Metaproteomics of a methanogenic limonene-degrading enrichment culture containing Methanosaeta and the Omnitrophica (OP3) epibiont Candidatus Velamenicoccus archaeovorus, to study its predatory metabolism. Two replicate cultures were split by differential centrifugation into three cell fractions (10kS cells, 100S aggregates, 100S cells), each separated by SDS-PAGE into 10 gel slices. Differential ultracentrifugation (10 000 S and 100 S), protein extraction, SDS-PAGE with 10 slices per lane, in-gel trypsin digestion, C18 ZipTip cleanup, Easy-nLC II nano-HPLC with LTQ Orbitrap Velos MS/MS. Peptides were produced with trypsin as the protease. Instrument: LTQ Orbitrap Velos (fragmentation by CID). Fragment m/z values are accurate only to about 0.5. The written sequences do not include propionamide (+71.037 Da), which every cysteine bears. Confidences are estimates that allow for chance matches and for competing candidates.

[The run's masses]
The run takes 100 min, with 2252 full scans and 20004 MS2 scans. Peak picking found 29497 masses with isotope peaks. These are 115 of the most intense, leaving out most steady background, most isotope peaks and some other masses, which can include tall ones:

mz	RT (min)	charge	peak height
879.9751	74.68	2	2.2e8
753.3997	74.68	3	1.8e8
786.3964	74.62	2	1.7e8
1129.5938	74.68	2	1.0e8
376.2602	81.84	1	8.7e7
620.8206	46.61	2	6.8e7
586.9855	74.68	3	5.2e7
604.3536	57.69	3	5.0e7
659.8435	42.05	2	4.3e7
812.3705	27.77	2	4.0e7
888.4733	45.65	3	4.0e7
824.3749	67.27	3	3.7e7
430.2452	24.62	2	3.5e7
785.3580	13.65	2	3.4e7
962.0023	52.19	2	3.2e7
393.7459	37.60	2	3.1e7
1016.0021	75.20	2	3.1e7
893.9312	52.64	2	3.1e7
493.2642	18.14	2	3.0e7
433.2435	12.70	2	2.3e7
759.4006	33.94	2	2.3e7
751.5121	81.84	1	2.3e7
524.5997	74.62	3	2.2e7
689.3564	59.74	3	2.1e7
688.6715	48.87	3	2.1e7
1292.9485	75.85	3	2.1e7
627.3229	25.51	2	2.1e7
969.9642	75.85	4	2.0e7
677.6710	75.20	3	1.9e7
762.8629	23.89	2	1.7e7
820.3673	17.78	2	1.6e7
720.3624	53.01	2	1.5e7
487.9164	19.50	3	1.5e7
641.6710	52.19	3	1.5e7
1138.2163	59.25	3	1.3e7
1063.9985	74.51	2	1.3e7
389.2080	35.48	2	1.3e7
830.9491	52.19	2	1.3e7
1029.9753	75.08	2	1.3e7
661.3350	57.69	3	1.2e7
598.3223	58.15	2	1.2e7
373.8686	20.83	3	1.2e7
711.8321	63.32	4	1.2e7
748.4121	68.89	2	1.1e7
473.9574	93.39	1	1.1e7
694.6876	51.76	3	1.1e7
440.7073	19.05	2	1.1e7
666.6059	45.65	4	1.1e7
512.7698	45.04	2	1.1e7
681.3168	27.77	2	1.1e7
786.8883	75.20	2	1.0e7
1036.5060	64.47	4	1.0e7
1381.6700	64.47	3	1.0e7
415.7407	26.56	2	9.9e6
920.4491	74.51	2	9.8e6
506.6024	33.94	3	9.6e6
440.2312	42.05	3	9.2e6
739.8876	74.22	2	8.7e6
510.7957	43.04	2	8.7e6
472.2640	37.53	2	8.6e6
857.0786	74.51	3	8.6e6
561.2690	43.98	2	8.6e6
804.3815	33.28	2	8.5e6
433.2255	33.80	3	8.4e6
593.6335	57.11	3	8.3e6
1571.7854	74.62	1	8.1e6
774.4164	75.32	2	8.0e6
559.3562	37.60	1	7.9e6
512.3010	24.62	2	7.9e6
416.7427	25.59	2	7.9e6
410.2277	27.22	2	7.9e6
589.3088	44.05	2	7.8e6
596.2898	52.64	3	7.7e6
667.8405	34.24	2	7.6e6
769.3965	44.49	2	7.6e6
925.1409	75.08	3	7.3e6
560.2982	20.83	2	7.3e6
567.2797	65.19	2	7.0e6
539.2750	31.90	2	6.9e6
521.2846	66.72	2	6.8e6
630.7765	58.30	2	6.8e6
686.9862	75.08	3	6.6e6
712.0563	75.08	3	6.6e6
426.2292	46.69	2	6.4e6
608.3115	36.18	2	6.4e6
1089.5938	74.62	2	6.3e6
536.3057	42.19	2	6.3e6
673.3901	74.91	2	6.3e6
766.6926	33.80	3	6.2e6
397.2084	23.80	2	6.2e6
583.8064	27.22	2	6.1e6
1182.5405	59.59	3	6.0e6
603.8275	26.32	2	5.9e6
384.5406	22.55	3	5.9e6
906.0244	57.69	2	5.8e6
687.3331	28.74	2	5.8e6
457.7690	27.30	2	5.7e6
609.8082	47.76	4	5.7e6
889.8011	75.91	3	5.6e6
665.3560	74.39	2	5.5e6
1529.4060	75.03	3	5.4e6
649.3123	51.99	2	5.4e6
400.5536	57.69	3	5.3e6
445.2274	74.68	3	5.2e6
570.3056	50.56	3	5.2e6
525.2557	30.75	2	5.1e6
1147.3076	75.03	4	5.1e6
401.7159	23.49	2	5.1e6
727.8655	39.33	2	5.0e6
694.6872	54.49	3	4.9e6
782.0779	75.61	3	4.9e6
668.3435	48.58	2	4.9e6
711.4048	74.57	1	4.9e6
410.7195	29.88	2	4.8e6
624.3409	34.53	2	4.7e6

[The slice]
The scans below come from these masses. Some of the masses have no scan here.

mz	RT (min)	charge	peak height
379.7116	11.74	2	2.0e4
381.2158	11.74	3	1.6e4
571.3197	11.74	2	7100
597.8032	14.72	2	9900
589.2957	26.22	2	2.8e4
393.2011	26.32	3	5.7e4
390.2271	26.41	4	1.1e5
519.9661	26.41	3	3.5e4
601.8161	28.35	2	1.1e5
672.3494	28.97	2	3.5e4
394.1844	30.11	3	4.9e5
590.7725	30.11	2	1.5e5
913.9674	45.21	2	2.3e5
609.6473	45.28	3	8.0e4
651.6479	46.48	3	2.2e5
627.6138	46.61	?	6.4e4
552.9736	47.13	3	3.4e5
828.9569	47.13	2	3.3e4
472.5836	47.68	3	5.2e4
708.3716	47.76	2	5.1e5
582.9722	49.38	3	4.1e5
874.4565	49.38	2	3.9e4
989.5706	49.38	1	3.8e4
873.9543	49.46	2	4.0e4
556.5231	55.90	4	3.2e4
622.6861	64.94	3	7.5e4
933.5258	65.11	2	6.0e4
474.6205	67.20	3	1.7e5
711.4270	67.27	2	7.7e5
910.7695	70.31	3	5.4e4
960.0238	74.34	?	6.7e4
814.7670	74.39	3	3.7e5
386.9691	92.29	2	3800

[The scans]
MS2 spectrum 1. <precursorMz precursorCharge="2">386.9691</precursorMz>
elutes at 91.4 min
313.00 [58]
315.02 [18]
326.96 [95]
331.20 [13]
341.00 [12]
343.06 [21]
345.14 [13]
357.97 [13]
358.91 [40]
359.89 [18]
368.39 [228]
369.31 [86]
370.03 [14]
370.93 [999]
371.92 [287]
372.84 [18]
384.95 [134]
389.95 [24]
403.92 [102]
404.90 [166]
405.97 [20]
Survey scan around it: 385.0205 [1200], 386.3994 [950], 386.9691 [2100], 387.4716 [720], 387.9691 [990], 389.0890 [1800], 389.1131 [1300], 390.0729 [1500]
What each peak is: -
Sequence: no confident match

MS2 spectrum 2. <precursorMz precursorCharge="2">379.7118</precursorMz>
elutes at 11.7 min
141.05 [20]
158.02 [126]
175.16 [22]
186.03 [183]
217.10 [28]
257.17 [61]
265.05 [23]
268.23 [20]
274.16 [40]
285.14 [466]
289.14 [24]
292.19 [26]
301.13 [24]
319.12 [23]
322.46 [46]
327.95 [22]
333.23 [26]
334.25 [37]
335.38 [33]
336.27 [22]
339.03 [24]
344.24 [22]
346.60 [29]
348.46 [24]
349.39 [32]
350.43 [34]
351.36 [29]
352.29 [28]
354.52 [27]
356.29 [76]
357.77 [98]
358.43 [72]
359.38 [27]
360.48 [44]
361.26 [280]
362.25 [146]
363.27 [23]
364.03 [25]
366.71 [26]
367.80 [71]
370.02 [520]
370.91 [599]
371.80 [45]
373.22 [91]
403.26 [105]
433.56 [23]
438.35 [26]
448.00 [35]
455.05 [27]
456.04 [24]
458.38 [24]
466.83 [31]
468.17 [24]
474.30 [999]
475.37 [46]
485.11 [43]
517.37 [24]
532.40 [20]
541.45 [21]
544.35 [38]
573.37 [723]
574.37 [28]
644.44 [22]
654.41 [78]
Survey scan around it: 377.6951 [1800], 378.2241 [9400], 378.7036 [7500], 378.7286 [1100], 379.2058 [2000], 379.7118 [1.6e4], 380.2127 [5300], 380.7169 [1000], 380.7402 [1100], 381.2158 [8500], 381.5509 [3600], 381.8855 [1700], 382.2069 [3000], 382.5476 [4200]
What each peak is:
a2 or y1-NH3 158.02
y1 175.16
b2 186.03
b3-NH3 268.23
y2 274.16
b3 285.14
b4 356.29
prec-H2O^2 370.91
y3 403.26
b5-NH3 468.17
y4 474.30
y4 13C 475.37
y5 573.37
y5 13C 574.37
y6 644.44
Sequence: NAVAEVR
Probability: 0.95

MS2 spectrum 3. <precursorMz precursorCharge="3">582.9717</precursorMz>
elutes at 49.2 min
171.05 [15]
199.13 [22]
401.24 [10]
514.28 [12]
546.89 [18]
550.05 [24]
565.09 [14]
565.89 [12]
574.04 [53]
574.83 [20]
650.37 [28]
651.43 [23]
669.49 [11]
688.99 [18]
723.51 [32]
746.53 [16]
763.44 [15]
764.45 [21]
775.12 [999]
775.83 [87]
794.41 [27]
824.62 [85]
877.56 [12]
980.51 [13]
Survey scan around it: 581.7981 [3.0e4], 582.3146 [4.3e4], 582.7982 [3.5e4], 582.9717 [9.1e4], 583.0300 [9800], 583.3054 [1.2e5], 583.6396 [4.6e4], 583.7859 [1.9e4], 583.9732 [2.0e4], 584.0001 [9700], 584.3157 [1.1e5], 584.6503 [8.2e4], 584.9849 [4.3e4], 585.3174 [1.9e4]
What each peak is:
b2 199.13
y15^3 550.05
y14^2 775.12
y15^2 824.62
Sequence: VVGDDLFAVNTDPTKR
Probability: 0.90

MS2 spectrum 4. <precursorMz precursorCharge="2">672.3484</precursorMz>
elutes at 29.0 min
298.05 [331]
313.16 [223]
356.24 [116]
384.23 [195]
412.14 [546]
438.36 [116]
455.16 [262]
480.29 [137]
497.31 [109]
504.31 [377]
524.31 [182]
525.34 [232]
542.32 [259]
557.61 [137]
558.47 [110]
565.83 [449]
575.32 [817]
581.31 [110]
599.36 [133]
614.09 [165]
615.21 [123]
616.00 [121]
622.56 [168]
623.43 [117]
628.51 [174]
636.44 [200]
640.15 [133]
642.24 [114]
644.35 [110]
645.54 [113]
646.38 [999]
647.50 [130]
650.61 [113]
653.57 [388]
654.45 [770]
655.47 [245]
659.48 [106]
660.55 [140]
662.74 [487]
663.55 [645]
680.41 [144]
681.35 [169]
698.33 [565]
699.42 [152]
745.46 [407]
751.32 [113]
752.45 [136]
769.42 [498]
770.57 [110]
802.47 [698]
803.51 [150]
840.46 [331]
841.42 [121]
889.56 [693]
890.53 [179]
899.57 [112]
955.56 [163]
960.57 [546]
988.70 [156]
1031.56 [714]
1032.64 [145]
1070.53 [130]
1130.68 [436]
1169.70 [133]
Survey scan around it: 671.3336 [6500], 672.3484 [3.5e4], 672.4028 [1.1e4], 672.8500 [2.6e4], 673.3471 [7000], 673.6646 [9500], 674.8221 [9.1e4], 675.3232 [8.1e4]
What each peak is:
b3 313.16
a4 356.24
b4 384.23
b5-NH3 438.36
b5 455.16
y4 504.31
b6-H2O 524.31
b6-NH3 525.34
b6 542.32
y12^2 565.83
y5 575.32
b7-H2O 581.31
b7 599.36
y6 646.38
y6 13C 647.50
prec-H2O^2 663.55
b8-H2O 680.41
b8-NH3 681.35
b8 698.33
b8 13C 699.42
y7 745.46
b9-NH3 752.45
b9 769.42
b9 13C 770.57
y8 802.47
y8 13C 803.51
b10 840.46
b10 13C 841.42
y9 889.56
y9 13C 890.53
b11 955.56
y10 960.57
y11 1031.56
y11 13C 1032.64
b12 1070.53
y12 1130.68
b13 1169.70
Sequence: NVVAASGVAADDVR
Probability: 0.99

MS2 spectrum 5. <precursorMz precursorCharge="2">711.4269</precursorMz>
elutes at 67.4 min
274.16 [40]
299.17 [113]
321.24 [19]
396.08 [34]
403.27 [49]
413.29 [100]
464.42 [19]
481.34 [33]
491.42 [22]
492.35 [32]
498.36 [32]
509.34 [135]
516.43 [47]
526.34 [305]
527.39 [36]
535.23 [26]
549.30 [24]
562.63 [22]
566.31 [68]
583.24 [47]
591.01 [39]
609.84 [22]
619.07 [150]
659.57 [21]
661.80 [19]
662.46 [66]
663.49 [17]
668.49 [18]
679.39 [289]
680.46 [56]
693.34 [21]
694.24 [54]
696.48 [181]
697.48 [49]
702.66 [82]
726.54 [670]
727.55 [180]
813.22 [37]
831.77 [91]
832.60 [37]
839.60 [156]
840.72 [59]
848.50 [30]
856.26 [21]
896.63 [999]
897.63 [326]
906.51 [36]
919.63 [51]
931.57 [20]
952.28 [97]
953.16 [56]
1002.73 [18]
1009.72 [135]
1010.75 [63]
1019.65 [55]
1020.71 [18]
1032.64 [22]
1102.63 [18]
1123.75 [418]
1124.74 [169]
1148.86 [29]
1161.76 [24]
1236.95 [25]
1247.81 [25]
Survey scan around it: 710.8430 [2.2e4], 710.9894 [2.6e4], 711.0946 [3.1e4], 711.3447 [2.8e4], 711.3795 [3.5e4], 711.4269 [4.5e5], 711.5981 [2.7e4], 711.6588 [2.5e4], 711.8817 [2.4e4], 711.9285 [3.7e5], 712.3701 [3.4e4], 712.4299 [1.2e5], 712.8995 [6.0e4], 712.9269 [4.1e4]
What each peak is:
y2 274.16
b3 299.17
y3 403.27
b4 413.29
b5-NH3 509.34
y4 516.43
b5 526.34
b5 13C 527.39
b6-NH3 566.31
b6 583.24
y11^2 619.07
b7-NH3 679.39
b7-NH3 13C 680.46
b7 696.48
b7 13C 697.48
prec-H2O^2 702.66
y6 726.54
y6 13C 727.55
y7 839.60
y7 13C 840.72
y8 896.63
y8 13C 897.63
b9 906.51
b10-NH3 1002.73
y9 1009.72
y9 13C 1010.75
b10 1019.65
b10 13C 1020.71
y10 1123.75
y10 13C 1124.74
b11 1148.86
y11 1236.95
b12 1247.81
Sequence: NAINIGLPIIEVR
Probability: 0.99

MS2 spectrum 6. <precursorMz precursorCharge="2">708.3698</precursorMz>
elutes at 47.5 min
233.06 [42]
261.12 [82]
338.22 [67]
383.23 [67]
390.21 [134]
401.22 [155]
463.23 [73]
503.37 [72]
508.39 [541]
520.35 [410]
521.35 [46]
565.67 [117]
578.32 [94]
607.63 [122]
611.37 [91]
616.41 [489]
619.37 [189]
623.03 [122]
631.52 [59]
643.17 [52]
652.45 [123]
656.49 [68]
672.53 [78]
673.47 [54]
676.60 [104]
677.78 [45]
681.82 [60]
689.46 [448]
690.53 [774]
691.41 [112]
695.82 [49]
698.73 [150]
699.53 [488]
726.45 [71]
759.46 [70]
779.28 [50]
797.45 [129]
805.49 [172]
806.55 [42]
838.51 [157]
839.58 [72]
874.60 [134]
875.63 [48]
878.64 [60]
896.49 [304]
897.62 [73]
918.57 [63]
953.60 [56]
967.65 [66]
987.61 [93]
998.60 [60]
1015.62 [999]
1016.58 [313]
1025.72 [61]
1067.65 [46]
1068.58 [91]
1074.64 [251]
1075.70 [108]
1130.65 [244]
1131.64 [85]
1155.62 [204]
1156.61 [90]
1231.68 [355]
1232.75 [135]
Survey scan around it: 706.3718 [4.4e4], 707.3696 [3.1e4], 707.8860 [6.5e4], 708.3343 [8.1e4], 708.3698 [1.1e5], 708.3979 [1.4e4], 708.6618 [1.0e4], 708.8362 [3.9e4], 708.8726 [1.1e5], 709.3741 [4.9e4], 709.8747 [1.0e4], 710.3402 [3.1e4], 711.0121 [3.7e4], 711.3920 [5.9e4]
What each peak is:
b4-H2O 383.23
b4 401.22
y4 463.23
y5-NH3 503.37
y10^2 508.39
y5 520.35
y5 13C 521.35
b6 611.37
y12^2 616.41
y6 619.37
y7-H2O 672.53
y7 690.53
y7 13C 691.41
prec-H2O^2 699.53
b7 726.45
b8 797.45
y8 805.49
y8 13C 806.55
b9-H2O 878.64
b9 896.49
b9 13C 897.62
y9 918.57
b10 953.60
y10-NH3 998.60
y10 1015.62
y10 13C 1016.58
b11 1067.65
y11 1130.65
y11 13C 1131.64
y12 1231.68
y12 13C 1232.75
Sequence: AITDPLDAVGNTTK
Probability: 0.99

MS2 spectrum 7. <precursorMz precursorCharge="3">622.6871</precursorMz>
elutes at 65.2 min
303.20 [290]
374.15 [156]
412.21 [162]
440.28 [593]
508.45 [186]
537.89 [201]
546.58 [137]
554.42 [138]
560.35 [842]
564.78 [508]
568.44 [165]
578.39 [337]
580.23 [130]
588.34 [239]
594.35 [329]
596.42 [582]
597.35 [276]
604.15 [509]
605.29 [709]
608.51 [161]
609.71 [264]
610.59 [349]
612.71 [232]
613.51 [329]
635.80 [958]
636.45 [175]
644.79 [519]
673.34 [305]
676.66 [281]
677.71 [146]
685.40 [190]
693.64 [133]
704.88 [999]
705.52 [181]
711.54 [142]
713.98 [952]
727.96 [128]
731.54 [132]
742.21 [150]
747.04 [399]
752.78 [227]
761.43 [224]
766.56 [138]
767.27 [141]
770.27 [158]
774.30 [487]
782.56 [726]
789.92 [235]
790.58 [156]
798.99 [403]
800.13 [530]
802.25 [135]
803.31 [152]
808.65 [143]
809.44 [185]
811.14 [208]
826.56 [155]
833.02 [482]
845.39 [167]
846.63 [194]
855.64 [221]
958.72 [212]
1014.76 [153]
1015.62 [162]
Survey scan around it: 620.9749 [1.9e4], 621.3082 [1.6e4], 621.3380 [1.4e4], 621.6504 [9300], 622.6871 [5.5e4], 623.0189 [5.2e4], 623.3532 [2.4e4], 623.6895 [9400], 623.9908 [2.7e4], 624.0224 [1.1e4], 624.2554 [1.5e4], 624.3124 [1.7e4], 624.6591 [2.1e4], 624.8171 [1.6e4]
What each peak is:
y3 303.20
y4 374.15
b5 440.28
b12-H2O^2 537.89
y6 560.35
b7-H2O or y12-H2O^2 578.39
b13-H2O^2 588.34
b7 596.42
y13^2 635.80
y7 673.34
y14^2 685.40
b15^2 711.54
y15^2 713.98
b16^2 747.04
y8 774.30
b17^2 782.56
y17^2 798.99
b18^2 811.14
y9 845.39
b19^2 or y18-H2O^2 846.63
y18^2 855.64
Sequence: GVLGIGVPQVTATIDAAGAR
Probability: 0.99

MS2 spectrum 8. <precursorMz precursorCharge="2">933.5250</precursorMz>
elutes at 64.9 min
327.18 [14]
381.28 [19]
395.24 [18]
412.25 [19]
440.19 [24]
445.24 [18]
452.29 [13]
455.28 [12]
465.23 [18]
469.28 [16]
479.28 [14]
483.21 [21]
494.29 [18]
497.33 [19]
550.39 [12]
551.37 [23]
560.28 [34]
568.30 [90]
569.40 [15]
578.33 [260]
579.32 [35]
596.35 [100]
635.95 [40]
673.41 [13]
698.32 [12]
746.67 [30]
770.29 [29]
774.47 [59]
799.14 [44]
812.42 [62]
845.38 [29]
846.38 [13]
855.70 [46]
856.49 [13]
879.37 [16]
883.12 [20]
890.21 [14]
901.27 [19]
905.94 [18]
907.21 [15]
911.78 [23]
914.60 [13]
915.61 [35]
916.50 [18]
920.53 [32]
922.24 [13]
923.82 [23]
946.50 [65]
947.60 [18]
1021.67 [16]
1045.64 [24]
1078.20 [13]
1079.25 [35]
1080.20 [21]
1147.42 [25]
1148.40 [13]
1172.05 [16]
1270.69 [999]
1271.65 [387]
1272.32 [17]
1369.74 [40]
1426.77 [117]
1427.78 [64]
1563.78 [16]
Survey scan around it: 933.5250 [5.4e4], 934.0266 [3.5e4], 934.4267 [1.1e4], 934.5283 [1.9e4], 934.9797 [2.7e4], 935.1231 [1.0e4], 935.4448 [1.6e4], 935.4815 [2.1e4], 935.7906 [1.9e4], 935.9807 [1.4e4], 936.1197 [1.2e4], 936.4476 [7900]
Same neutral mass as scan 7, at another charge and at about the same time. The peaks in common include that scan's b7, y6, y7, y8, y9, y13^2, y17^2 and y18^2.
What each peak is:
b5 440.19
y5 445.24
y6 560.28
a7 568.30
b7-H2O 578.33
b7 596.35
y13^2 635.95
y7 673.41
y8 774.47
y17^2 799.14
y9 845.38
y9 13C 846.38
y18^2 855.70
b10 920.53
y10 946.50
y10 13C 947.60
y11 1045.64
y13 1270.69
y13 13C 1271.65
y14 1369.74
y15 1426.77
y15 13C 1427.78
Sequence: GVLGIGVPQVTATIDAAGAR
Probability: 0.99

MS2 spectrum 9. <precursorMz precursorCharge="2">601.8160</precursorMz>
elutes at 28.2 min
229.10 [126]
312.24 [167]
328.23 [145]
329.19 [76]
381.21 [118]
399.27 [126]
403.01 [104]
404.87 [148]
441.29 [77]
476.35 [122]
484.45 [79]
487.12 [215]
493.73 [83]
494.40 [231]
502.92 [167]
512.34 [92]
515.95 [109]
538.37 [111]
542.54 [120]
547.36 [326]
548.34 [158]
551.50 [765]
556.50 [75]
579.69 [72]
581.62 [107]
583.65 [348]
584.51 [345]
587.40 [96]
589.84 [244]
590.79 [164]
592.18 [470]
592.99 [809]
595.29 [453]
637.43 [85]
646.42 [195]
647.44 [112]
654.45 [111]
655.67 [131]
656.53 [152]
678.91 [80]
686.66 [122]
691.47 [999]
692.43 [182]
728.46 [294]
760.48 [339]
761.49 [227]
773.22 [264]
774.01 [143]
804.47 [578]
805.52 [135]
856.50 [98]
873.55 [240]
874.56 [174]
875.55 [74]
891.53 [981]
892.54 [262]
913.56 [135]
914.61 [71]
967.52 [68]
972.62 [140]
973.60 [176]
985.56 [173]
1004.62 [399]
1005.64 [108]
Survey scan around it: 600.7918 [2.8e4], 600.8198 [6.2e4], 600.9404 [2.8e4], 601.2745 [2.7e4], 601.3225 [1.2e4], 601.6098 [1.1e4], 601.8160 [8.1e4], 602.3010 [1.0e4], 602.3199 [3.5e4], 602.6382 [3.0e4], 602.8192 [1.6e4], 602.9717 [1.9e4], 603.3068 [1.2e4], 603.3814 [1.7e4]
What each peak is:
b3 312.24
b4-H2O 381.21
b4 399.27
y7^2 403.01
y4 476.35
a5 484.45
b5-H2O 494.40
y9^2 502.92
b5 512.34
y10^2 551.50
prec-H2O^2 592.99
y6 691.47
y6 13C 692.43
y7 804.47
y7 13C 805.52
b8 856.50
y8-H2O 873.55
y8 891.53
y8 13C 892.54
b9-H2O 967.52
b9 985.56
y9 1004.62
y9 13C 1005.64
Sequence: TPLSLSQEEAK
Probability: 0.99

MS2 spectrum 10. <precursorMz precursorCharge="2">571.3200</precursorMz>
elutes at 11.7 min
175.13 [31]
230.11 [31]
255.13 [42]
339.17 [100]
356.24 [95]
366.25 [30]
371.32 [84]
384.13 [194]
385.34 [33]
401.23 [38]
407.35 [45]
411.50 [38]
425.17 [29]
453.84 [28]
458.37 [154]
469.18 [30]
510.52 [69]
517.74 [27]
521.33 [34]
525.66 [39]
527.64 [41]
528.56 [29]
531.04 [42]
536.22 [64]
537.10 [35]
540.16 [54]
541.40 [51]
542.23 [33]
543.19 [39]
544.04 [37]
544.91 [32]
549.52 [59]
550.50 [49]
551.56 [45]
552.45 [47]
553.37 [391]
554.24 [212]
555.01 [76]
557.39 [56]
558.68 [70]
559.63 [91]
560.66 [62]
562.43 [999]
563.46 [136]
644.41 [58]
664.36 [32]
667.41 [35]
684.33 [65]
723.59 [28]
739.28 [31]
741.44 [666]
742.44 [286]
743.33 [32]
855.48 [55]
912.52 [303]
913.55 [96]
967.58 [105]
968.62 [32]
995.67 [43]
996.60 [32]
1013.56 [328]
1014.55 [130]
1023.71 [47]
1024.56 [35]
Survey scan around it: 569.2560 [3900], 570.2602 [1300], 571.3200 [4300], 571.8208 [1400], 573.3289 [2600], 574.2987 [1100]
What each peak is:
y1 175.13
b2 230.11
y3 371.32
b4-NH3 384.13
b4 401.23
y4 458.37
y5 557.39
prec-H2O^2 562.43
y6 644.41
b7-NH3 667.41
b7 684.33
y7 741.44
y7 13C 742.44
y8 855.48
y9 912.52
y9 13C 913.55
b10 967.58
b10 13C 968.62
y10 1013.56
y10 13C 1014.55
Sequence: KTGNPSVSPVR
Probability: 0.99

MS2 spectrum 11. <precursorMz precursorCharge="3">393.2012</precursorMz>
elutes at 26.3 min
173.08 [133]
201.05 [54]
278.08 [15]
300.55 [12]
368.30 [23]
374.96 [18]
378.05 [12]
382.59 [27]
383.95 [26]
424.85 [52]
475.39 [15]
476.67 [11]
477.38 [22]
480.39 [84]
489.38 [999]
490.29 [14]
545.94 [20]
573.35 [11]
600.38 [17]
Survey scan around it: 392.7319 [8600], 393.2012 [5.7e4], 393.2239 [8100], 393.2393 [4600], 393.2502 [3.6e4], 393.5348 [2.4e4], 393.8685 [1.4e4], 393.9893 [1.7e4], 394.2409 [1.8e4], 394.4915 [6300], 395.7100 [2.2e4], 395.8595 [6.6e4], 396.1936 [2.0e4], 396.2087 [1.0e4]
What each peak is:
a2 173.08
b2 201.05
y6^2 368.30
y7^2 424.85
y8-H2O^2 480.39
y8^2 489.38
Sequence: SIELGDREMK
Probability: 0.95

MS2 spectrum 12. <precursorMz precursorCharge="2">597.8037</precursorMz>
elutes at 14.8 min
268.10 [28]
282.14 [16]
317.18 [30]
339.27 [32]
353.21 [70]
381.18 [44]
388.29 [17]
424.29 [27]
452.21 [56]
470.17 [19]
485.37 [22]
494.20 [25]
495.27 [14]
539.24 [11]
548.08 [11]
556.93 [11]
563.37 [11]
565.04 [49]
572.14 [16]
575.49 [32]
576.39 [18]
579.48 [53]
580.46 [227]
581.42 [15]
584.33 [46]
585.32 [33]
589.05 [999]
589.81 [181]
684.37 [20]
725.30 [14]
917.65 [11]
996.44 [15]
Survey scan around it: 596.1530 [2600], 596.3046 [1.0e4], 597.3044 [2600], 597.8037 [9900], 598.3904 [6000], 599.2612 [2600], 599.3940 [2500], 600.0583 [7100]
What each peak is:
y4 494.20
y5-H2O 575.49
b5-H2O 584.33
prec-H2O^2 589.05
b6-NH3 684.37
Sequence: QEKTDVPYSK
Probability: 0.60

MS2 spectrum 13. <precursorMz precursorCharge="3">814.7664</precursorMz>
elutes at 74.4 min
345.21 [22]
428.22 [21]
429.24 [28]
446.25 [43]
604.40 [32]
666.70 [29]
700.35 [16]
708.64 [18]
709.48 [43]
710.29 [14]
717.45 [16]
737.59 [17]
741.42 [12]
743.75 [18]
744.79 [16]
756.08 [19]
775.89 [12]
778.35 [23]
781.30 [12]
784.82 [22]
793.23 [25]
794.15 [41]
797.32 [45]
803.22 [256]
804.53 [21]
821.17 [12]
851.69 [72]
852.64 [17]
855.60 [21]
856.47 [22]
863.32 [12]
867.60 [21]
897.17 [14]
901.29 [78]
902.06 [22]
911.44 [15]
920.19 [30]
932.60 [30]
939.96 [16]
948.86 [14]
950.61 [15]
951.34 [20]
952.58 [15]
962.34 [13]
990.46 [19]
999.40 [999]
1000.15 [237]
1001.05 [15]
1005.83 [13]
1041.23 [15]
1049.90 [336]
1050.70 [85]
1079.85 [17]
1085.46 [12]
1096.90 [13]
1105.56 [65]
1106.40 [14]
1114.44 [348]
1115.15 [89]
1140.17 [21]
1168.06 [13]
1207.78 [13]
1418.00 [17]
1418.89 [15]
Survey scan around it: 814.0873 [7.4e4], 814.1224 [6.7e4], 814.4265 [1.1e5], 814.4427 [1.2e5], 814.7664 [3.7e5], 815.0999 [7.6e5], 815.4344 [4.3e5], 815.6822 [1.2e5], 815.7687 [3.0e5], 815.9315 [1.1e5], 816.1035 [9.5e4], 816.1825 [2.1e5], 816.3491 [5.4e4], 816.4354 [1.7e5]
What each peak is:
b3 345.21
b4-H2O 428.22
b4-NH3 429.24
b4 446.25
y19^3 666.70
y14^2 709.48
y15^2 778.35
b15^2 784.82
y7 804.53
y16^2 851.69
y17^2 901.29
b18^2 920.19
y9 932.60
y19^2 999.40
y20^2 1049.90
y21^2 1114.44
Sequence: TNETPVVFHPIGAFGASLGLWTK
Probability: 0.99

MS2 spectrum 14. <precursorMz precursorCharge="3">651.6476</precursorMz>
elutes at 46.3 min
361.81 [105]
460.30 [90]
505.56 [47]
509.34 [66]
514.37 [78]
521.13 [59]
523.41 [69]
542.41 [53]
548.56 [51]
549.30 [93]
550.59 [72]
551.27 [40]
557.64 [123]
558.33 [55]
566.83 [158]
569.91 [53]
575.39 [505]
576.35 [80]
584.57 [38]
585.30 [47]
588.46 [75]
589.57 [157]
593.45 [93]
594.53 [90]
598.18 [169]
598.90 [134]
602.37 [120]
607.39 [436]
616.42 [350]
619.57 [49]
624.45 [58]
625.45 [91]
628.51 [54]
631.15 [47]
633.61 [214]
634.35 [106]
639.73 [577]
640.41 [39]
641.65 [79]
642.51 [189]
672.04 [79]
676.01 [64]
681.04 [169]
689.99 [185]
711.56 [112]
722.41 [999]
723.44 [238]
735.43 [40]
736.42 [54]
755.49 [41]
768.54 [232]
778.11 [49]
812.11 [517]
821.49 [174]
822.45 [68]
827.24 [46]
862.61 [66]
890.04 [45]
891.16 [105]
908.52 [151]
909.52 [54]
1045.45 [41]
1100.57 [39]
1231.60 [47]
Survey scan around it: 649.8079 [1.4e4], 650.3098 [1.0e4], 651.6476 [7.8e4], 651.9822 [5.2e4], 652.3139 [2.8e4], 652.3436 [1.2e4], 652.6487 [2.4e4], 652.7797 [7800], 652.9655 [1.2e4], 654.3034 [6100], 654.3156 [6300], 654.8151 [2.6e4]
What each peak is: -
Sequence: unidentified

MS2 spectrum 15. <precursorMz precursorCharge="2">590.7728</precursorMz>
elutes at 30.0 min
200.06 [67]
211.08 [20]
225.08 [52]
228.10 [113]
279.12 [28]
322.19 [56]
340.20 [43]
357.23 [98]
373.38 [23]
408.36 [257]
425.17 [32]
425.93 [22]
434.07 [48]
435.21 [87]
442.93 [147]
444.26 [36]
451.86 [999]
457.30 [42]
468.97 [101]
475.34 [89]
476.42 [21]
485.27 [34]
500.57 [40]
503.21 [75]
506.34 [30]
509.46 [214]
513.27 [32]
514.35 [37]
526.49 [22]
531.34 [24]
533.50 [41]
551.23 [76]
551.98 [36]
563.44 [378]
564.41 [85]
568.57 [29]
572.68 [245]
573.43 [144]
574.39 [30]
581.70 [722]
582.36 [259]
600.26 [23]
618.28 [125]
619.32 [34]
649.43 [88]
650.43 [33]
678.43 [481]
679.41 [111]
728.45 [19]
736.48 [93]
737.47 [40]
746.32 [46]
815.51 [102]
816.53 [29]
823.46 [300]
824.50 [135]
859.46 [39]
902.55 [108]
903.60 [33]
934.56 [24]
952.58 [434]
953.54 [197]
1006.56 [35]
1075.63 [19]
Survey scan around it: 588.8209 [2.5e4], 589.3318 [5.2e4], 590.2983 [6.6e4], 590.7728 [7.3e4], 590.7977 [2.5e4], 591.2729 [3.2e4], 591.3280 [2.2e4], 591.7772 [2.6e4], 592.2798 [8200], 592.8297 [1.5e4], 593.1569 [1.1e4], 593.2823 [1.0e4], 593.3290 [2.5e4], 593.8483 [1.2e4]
What each peak is:
b2 279.12
y2 322.19
y7^2 408.36
y3 435.21
y8-H2O^2 442.93
y8^2 451.86
a4 475.34
b4-H2O 485.27
b4 503.21
y4 506.34
y9^2 509.46
y5 563.44
y5 13C 564.41
prec-H2O^2 581.70
b5-H2O 600.26
b5 618.28
b5 13C 619.32
y6 678.43
y6 13C 679.41
b7-H2O 728.45
b7 746.32
y7 815.51
y7 13C 816.53
b8 859.46
y8 902.55
y8 13C 903.60
b9 1006.56
Sequence: YDSHDGALFR
Probability: 0.99

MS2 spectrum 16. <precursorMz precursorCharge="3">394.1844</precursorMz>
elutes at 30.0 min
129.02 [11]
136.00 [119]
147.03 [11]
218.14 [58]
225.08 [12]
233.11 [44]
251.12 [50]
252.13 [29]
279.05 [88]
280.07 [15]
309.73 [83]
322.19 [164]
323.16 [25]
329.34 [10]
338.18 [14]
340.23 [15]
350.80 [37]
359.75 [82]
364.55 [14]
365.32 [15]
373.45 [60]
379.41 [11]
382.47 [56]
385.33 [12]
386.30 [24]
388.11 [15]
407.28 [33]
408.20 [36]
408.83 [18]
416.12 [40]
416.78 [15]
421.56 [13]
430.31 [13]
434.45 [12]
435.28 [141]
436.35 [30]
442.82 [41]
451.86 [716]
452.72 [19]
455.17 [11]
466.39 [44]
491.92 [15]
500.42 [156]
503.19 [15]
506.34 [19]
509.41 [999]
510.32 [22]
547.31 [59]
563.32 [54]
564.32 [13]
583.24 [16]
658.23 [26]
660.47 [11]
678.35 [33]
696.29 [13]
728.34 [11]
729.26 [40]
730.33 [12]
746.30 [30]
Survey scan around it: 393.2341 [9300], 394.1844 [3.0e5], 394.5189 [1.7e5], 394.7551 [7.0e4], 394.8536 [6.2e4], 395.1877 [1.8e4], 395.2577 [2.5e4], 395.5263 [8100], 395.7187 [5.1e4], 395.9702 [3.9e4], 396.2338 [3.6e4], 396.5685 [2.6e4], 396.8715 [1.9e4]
The same neutral mass as scan 15, in a different charge state and at about the same time. Shared peaks include scan 15's b7, y2, y3, y5, y6, y7^2, y8^2 and y9^2.
What each peak is:
imm Y 136.00
y3^2 218.14
a2 251.12
b2 279.05
b5^2 309.73
y2 322.19
y7^2 408.20
y3 435.28
y3 13C 436.35
y8^2 451.86
y9-H2O^2 500.42
y9^2 509.41
y5 563.32
y5 13C 564.32
y6 678.35
b7 746.30
Sequence: YDSHDGALFR
Probability: 0.99

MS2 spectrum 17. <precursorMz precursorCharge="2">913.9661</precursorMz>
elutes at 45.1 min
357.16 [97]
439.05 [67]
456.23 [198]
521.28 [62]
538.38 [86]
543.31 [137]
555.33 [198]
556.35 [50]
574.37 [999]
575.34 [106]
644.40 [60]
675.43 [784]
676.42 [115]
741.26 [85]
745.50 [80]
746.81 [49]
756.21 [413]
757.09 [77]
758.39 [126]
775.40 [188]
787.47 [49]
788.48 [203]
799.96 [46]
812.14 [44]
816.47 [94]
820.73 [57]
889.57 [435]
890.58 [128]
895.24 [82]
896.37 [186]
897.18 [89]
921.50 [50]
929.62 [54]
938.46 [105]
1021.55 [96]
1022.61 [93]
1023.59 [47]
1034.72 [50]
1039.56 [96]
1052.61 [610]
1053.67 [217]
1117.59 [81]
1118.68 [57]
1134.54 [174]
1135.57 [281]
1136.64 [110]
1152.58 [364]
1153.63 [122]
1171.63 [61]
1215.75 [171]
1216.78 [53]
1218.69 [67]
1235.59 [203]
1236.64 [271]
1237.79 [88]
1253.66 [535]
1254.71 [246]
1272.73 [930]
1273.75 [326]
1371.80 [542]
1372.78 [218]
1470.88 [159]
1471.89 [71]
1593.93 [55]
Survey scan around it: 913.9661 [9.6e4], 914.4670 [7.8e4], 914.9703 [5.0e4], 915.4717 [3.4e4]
What each peak is:
b3 357.16
b4 456.23
b5-NH3 538.38
b5 555.33
y6 574.37
y6 13C 575.34
y7 675.43
y7 13C 676.42
b7-NH3 758.39
b7 775.40
y8 788.48
y15^2 799.96
y9 889.57
y9 13C 890.58
b8-NH3 921.50
b8 938.46
b9-H2O 1021.55
y10-H2O 1034.72
b9 1039.56
y10 1052.61
y10 13C 1053.67
b10-H2O 1134.54
b10-NH3 1135.57
b10-NH3 13C 1136.64
b10 1152.58
b10 13C 1153.63
y11 1215.75
y11 13C 1216.78
b11-H2O 1235.59
b11-NH3 1236.64
b11-NH3 13C 1237.79
b11 1253.66
y12 1272.73
y12 13C 1273.75
y13 1371.80
y13 13C 1372.78
y14 1470.88
y14 13C 1471.89
b15 1593.93
Sequence: NNQVVGYYTLTPGSVSK
Probability: 0.99

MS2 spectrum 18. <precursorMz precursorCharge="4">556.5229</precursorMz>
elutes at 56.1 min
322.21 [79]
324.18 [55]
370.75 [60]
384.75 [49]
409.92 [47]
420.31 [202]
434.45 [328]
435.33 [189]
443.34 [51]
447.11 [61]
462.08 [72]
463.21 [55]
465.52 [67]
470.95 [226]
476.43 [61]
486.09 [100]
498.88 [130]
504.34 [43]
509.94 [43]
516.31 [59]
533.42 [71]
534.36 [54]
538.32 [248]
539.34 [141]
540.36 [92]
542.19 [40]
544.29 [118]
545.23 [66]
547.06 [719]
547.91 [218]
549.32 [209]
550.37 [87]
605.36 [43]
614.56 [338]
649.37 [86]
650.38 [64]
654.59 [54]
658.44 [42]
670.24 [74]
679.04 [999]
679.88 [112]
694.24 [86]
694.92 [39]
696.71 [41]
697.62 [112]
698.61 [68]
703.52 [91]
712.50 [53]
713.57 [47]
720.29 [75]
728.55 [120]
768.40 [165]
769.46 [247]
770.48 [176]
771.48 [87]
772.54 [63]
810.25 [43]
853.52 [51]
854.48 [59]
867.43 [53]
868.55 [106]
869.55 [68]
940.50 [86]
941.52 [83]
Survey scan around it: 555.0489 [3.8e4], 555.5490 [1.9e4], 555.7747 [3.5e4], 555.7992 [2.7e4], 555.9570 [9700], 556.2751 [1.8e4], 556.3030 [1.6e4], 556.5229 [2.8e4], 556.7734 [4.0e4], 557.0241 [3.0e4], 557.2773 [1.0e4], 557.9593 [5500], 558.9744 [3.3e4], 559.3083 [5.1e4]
What each peak is:
b7^2 434.45
y11^3 486.09
b8^2 498.88
y9^2 614.56
y10^2 679.04
b11^2 694.24
y16^3 703.52
y11^2 728.55
b6 768.40
b7 867.43
Sequence: DFRGEYVEIYNEELYRK
Probability: 0.95

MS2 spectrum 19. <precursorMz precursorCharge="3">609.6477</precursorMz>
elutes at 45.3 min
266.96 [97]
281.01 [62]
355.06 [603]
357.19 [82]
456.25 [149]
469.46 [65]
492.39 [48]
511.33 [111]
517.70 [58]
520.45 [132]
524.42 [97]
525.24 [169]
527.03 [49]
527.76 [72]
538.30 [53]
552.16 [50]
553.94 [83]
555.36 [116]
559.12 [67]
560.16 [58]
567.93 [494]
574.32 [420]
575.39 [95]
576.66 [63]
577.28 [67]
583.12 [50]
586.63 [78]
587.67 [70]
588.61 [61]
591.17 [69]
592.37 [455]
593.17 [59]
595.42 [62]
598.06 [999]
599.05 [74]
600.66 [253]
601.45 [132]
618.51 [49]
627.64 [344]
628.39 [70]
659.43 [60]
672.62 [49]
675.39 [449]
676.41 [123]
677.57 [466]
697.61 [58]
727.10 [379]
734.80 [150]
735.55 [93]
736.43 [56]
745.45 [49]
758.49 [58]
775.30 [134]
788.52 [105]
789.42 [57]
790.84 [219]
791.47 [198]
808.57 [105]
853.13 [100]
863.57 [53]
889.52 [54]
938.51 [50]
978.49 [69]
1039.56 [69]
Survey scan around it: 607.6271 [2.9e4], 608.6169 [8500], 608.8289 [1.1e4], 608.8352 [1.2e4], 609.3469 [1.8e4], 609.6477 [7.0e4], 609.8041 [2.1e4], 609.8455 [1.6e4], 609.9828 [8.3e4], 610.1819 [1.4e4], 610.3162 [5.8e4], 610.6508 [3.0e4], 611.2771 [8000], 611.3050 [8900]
Same neutral mass as scan 17, at another charge and at about the same time. The peaks in common include that scan's b5, b7, b8, b9, y6, y7, y8 and y9.
What each peak is:
b3 357.19
b4 456.25
b9-H2O^2 511.33
b9^2 520.45
y10^2 527.03
b5-NH3 538.30
b5 555.36
b10-H2O^2 567.93
y6 574.32
y6 13C 575.39
b11^2 627.64
y7 675.39
y7 13C 676.41
y13-H2O^2 677.57
y14-H2O^2 727.10
b7 775.30
y8 788.52
y8 13C 789.42
y9 889.52
b8 938.51
b9 1039.56
Sequence: NNQVVGYYTLTPGSVSK
Probability: 0.99

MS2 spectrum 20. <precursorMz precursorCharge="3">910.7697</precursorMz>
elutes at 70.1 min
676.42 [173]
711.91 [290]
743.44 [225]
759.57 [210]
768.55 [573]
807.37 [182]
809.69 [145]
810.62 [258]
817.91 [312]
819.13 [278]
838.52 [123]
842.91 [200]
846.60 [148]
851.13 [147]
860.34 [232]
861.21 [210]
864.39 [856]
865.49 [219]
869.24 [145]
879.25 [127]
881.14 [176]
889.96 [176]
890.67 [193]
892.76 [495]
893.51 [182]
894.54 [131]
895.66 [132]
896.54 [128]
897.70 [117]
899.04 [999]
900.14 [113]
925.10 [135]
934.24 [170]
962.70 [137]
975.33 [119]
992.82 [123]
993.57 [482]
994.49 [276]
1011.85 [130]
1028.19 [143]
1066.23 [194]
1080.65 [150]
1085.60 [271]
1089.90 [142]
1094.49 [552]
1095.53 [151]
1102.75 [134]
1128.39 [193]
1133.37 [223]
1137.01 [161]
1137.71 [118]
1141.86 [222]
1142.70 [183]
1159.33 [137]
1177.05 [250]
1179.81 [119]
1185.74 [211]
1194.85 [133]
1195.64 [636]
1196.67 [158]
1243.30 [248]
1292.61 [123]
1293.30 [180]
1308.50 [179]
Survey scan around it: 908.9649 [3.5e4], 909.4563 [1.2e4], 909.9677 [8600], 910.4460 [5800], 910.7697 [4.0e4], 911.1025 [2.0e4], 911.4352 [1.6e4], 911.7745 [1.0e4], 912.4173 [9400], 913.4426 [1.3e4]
What each peak is:
y6 676.42
y13^2 or b14^2 711.91
b15^2 768.55
y7 807.37
y8 864.39
y8 13C 865.49
b18^2 934.24
b19^2 962.70
y9 993.57
y9 13C 994.49
b20^2 1028.19
y20^2 or a11 1080.65
b21^2 1085.60
y10 1094.49
y10 13C 1095.53
y21^2 1137.01
b23^2 or y22-H2O^2 1185.74
y22^2 1194.85
y11 1195.64
y11 13C 1196.67
b24^2 1243.30
b25^2 1292.61
y12 or b13 1308.50
Sequence: ADGVDLHPGVFAENLTTEGMDLSDVK
Probability: 0.99

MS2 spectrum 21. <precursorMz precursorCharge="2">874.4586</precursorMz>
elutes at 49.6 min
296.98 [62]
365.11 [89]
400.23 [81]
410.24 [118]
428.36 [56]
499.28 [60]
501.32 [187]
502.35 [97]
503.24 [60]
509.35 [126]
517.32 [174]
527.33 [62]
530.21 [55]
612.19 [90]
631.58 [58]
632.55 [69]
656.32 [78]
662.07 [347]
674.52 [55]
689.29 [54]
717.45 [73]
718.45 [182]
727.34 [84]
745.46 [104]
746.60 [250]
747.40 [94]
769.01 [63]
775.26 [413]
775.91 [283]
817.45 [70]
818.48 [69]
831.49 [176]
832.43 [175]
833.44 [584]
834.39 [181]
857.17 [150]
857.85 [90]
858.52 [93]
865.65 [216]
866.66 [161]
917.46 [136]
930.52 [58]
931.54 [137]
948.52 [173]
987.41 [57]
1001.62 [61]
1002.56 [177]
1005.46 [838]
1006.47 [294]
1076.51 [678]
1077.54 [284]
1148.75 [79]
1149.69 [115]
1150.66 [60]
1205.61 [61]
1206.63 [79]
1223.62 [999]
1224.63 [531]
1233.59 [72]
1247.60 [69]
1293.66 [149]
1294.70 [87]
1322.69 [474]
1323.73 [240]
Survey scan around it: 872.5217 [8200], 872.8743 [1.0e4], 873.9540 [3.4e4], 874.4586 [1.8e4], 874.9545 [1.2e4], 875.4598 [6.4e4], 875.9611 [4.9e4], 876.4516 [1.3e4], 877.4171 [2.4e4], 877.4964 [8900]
What each peak is:
y4 501.32
y11^2 631.58
y6 717.45
a7 718.45
b7 or y13^2 746.60
y14^2 775.26
b8 817.45
y7 831.49
y8 930.52
y9 1001.62
a10 1002.56
y10 1148.75
Sequence: VVGDDLFAVNTDPTKR at M+1
Probability: 0.60
Alternatives: VVGDDLFAVN(+0.98)TDPTKR - 0.30

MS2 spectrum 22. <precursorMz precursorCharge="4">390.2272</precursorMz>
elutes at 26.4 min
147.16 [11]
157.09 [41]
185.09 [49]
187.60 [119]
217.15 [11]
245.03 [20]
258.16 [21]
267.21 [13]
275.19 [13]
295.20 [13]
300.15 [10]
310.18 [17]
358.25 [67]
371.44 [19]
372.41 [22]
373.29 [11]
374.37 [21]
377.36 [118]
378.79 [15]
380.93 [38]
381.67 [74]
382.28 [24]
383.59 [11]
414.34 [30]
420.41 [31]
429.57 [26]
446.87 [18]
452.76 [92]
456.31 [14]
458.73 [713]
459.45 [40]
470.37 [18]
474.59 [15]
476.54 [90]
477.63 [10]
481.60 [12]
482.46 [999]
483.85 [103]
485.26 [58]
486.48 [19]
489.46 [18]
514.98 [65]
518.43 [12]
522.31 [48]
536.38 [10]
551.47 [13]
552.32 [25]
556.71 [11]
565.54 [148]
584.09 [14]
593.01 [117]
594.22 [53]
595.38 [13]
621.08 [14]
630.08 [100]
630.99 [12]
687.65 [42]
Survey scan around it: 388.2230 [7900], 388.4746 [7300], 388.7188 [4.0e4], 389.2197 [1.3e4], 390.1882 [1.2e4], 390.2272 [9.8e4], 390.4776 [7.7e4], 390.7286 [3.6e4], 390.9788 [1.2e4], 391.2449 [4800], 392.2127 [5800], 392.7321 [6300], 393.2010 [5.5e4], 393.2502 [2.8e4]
What each peak is:
a2 157.09
b2 185.09
y3^2 187.60
y2-NH3 258.16
y3 374.37
y10^3 377.36
y12-H2O^3 452.76
y12^3 458.73
y13^3 482.46
y9^2 514.98
y10^2 565.54
b11^2 593.01
y11^2 630.08
y12^2 687.65
Sequence: IADETGIKQIDVKK
Probability: 0.99

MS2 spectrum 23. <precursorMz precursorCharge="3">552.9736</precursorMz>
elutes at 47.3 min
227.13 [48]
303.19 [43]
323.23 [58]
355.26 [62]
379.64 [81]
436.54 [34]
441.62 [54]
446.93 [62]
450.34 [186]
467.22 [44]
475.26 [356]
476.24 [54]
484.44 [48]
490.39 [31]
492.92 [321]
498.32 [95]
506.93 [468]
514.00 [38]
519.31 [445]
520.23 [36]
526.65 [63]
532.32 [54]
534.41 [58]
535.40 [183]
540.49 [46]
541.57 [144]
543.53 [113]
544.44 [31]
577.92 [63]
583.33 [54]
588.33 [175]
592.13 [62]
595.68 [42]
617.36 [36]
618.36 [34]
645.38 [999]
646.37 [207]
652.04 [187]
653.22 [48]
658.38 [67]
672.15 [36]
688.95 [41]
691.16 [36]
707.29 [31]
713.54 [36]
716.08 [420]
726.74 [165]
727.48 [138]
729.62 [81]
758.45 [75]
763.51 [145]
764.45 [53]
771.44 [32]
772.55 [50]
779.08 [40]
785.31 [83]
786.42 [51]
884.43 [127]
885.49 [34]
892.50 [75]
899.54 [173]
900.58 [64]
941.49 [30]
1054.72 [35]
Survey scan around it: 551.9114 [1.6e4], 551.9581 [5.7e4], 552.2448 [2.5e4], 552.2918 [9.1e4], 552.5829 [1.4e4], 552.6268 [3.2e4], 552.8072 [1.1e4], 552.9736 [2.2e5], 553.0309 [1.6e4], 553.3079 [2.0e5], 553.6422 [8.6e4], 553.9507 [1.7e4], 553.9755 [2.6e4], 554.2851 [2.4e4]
What each peak is:
b2 227.13
y6^2 323.23
b3 355.26
y7^2 379.64
b8^2 450.34
y4 475.26
y4 13C 476.24
b9^2 506.93
b10^2 535.40
y5 588.33
y6 645.38
y6 13C 646.37
y12^2 652.04
b13^2 713.54
y13^2 716.08
y7 758.45
y14-H2O^2 763.51
y14^2 772.55
b8 899.54
b8 13C 900.58
Sequence: ILKPEGFNIGINEGR
Probability: 0.99

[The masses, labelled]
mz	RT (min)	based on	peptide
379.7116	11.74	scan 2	NAVAEVR
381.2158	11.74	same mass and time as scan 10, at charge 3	KTGNPSVSPVR
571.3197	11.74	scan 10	KTGNPSVSPVR
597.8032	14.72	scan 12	QEKTDVPYSK (uncertain)
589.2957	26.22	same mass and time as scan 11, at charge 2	SIELGDREMK
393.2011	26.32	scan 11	SIELGDREMK
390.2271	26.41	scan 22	IADETGIKQIDVKK
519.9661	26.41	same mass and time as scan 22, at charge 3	IADETGIKQIDVKK
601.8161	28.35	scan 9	TPLSLSQEEAK
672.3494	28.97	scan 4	NVVAASGVAADDVR
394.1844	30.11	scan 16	YDSHDGALFR
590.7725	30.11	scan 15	YDSHDGALFR
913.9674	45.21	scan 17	NNQVVGYYTLTPGSVSK
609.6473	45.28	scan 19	NNQVVGYYTLTPGSVSK
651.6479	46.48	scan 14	unlabelled
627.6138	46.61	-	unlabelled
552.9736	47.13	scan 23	ILKPEGFNIGINEGR
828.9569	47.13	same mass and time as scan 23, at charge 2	ILKPEGFNIGINEGR
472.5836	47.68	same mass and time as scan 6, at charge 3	AITDPLDAVGNTTK
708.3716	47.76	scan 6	AITDPLDAVGNTTK
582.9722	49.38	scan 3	VVGDDLFAVNTDPTKR
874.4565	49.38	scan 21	VVGDDLFAVNTDPTKR at M+1 (uncertain)
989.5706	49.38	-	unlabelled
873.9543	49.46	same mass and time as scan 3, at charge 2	VVGDDLFAVNTDPTKR
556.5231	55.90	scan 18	DFRGEYVEIYNEELYRK
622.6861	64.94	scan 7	GVLGIGVPQVTATIDAAGAR
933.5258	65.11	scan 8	GVLGIGVPQVTATIDAAGAR
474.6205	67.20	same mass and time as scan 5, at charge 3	NAINIGLPIIEVR
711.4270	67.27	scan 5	NAINIGLPIIEVR
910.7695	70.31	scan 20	ADGVDLHPGVFAENLTTEGMDLSDVK
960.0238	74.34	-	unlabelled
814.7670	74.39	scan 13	TNETPVVFHPIGAFGASLGLWTK
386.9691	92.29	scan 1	unlabelled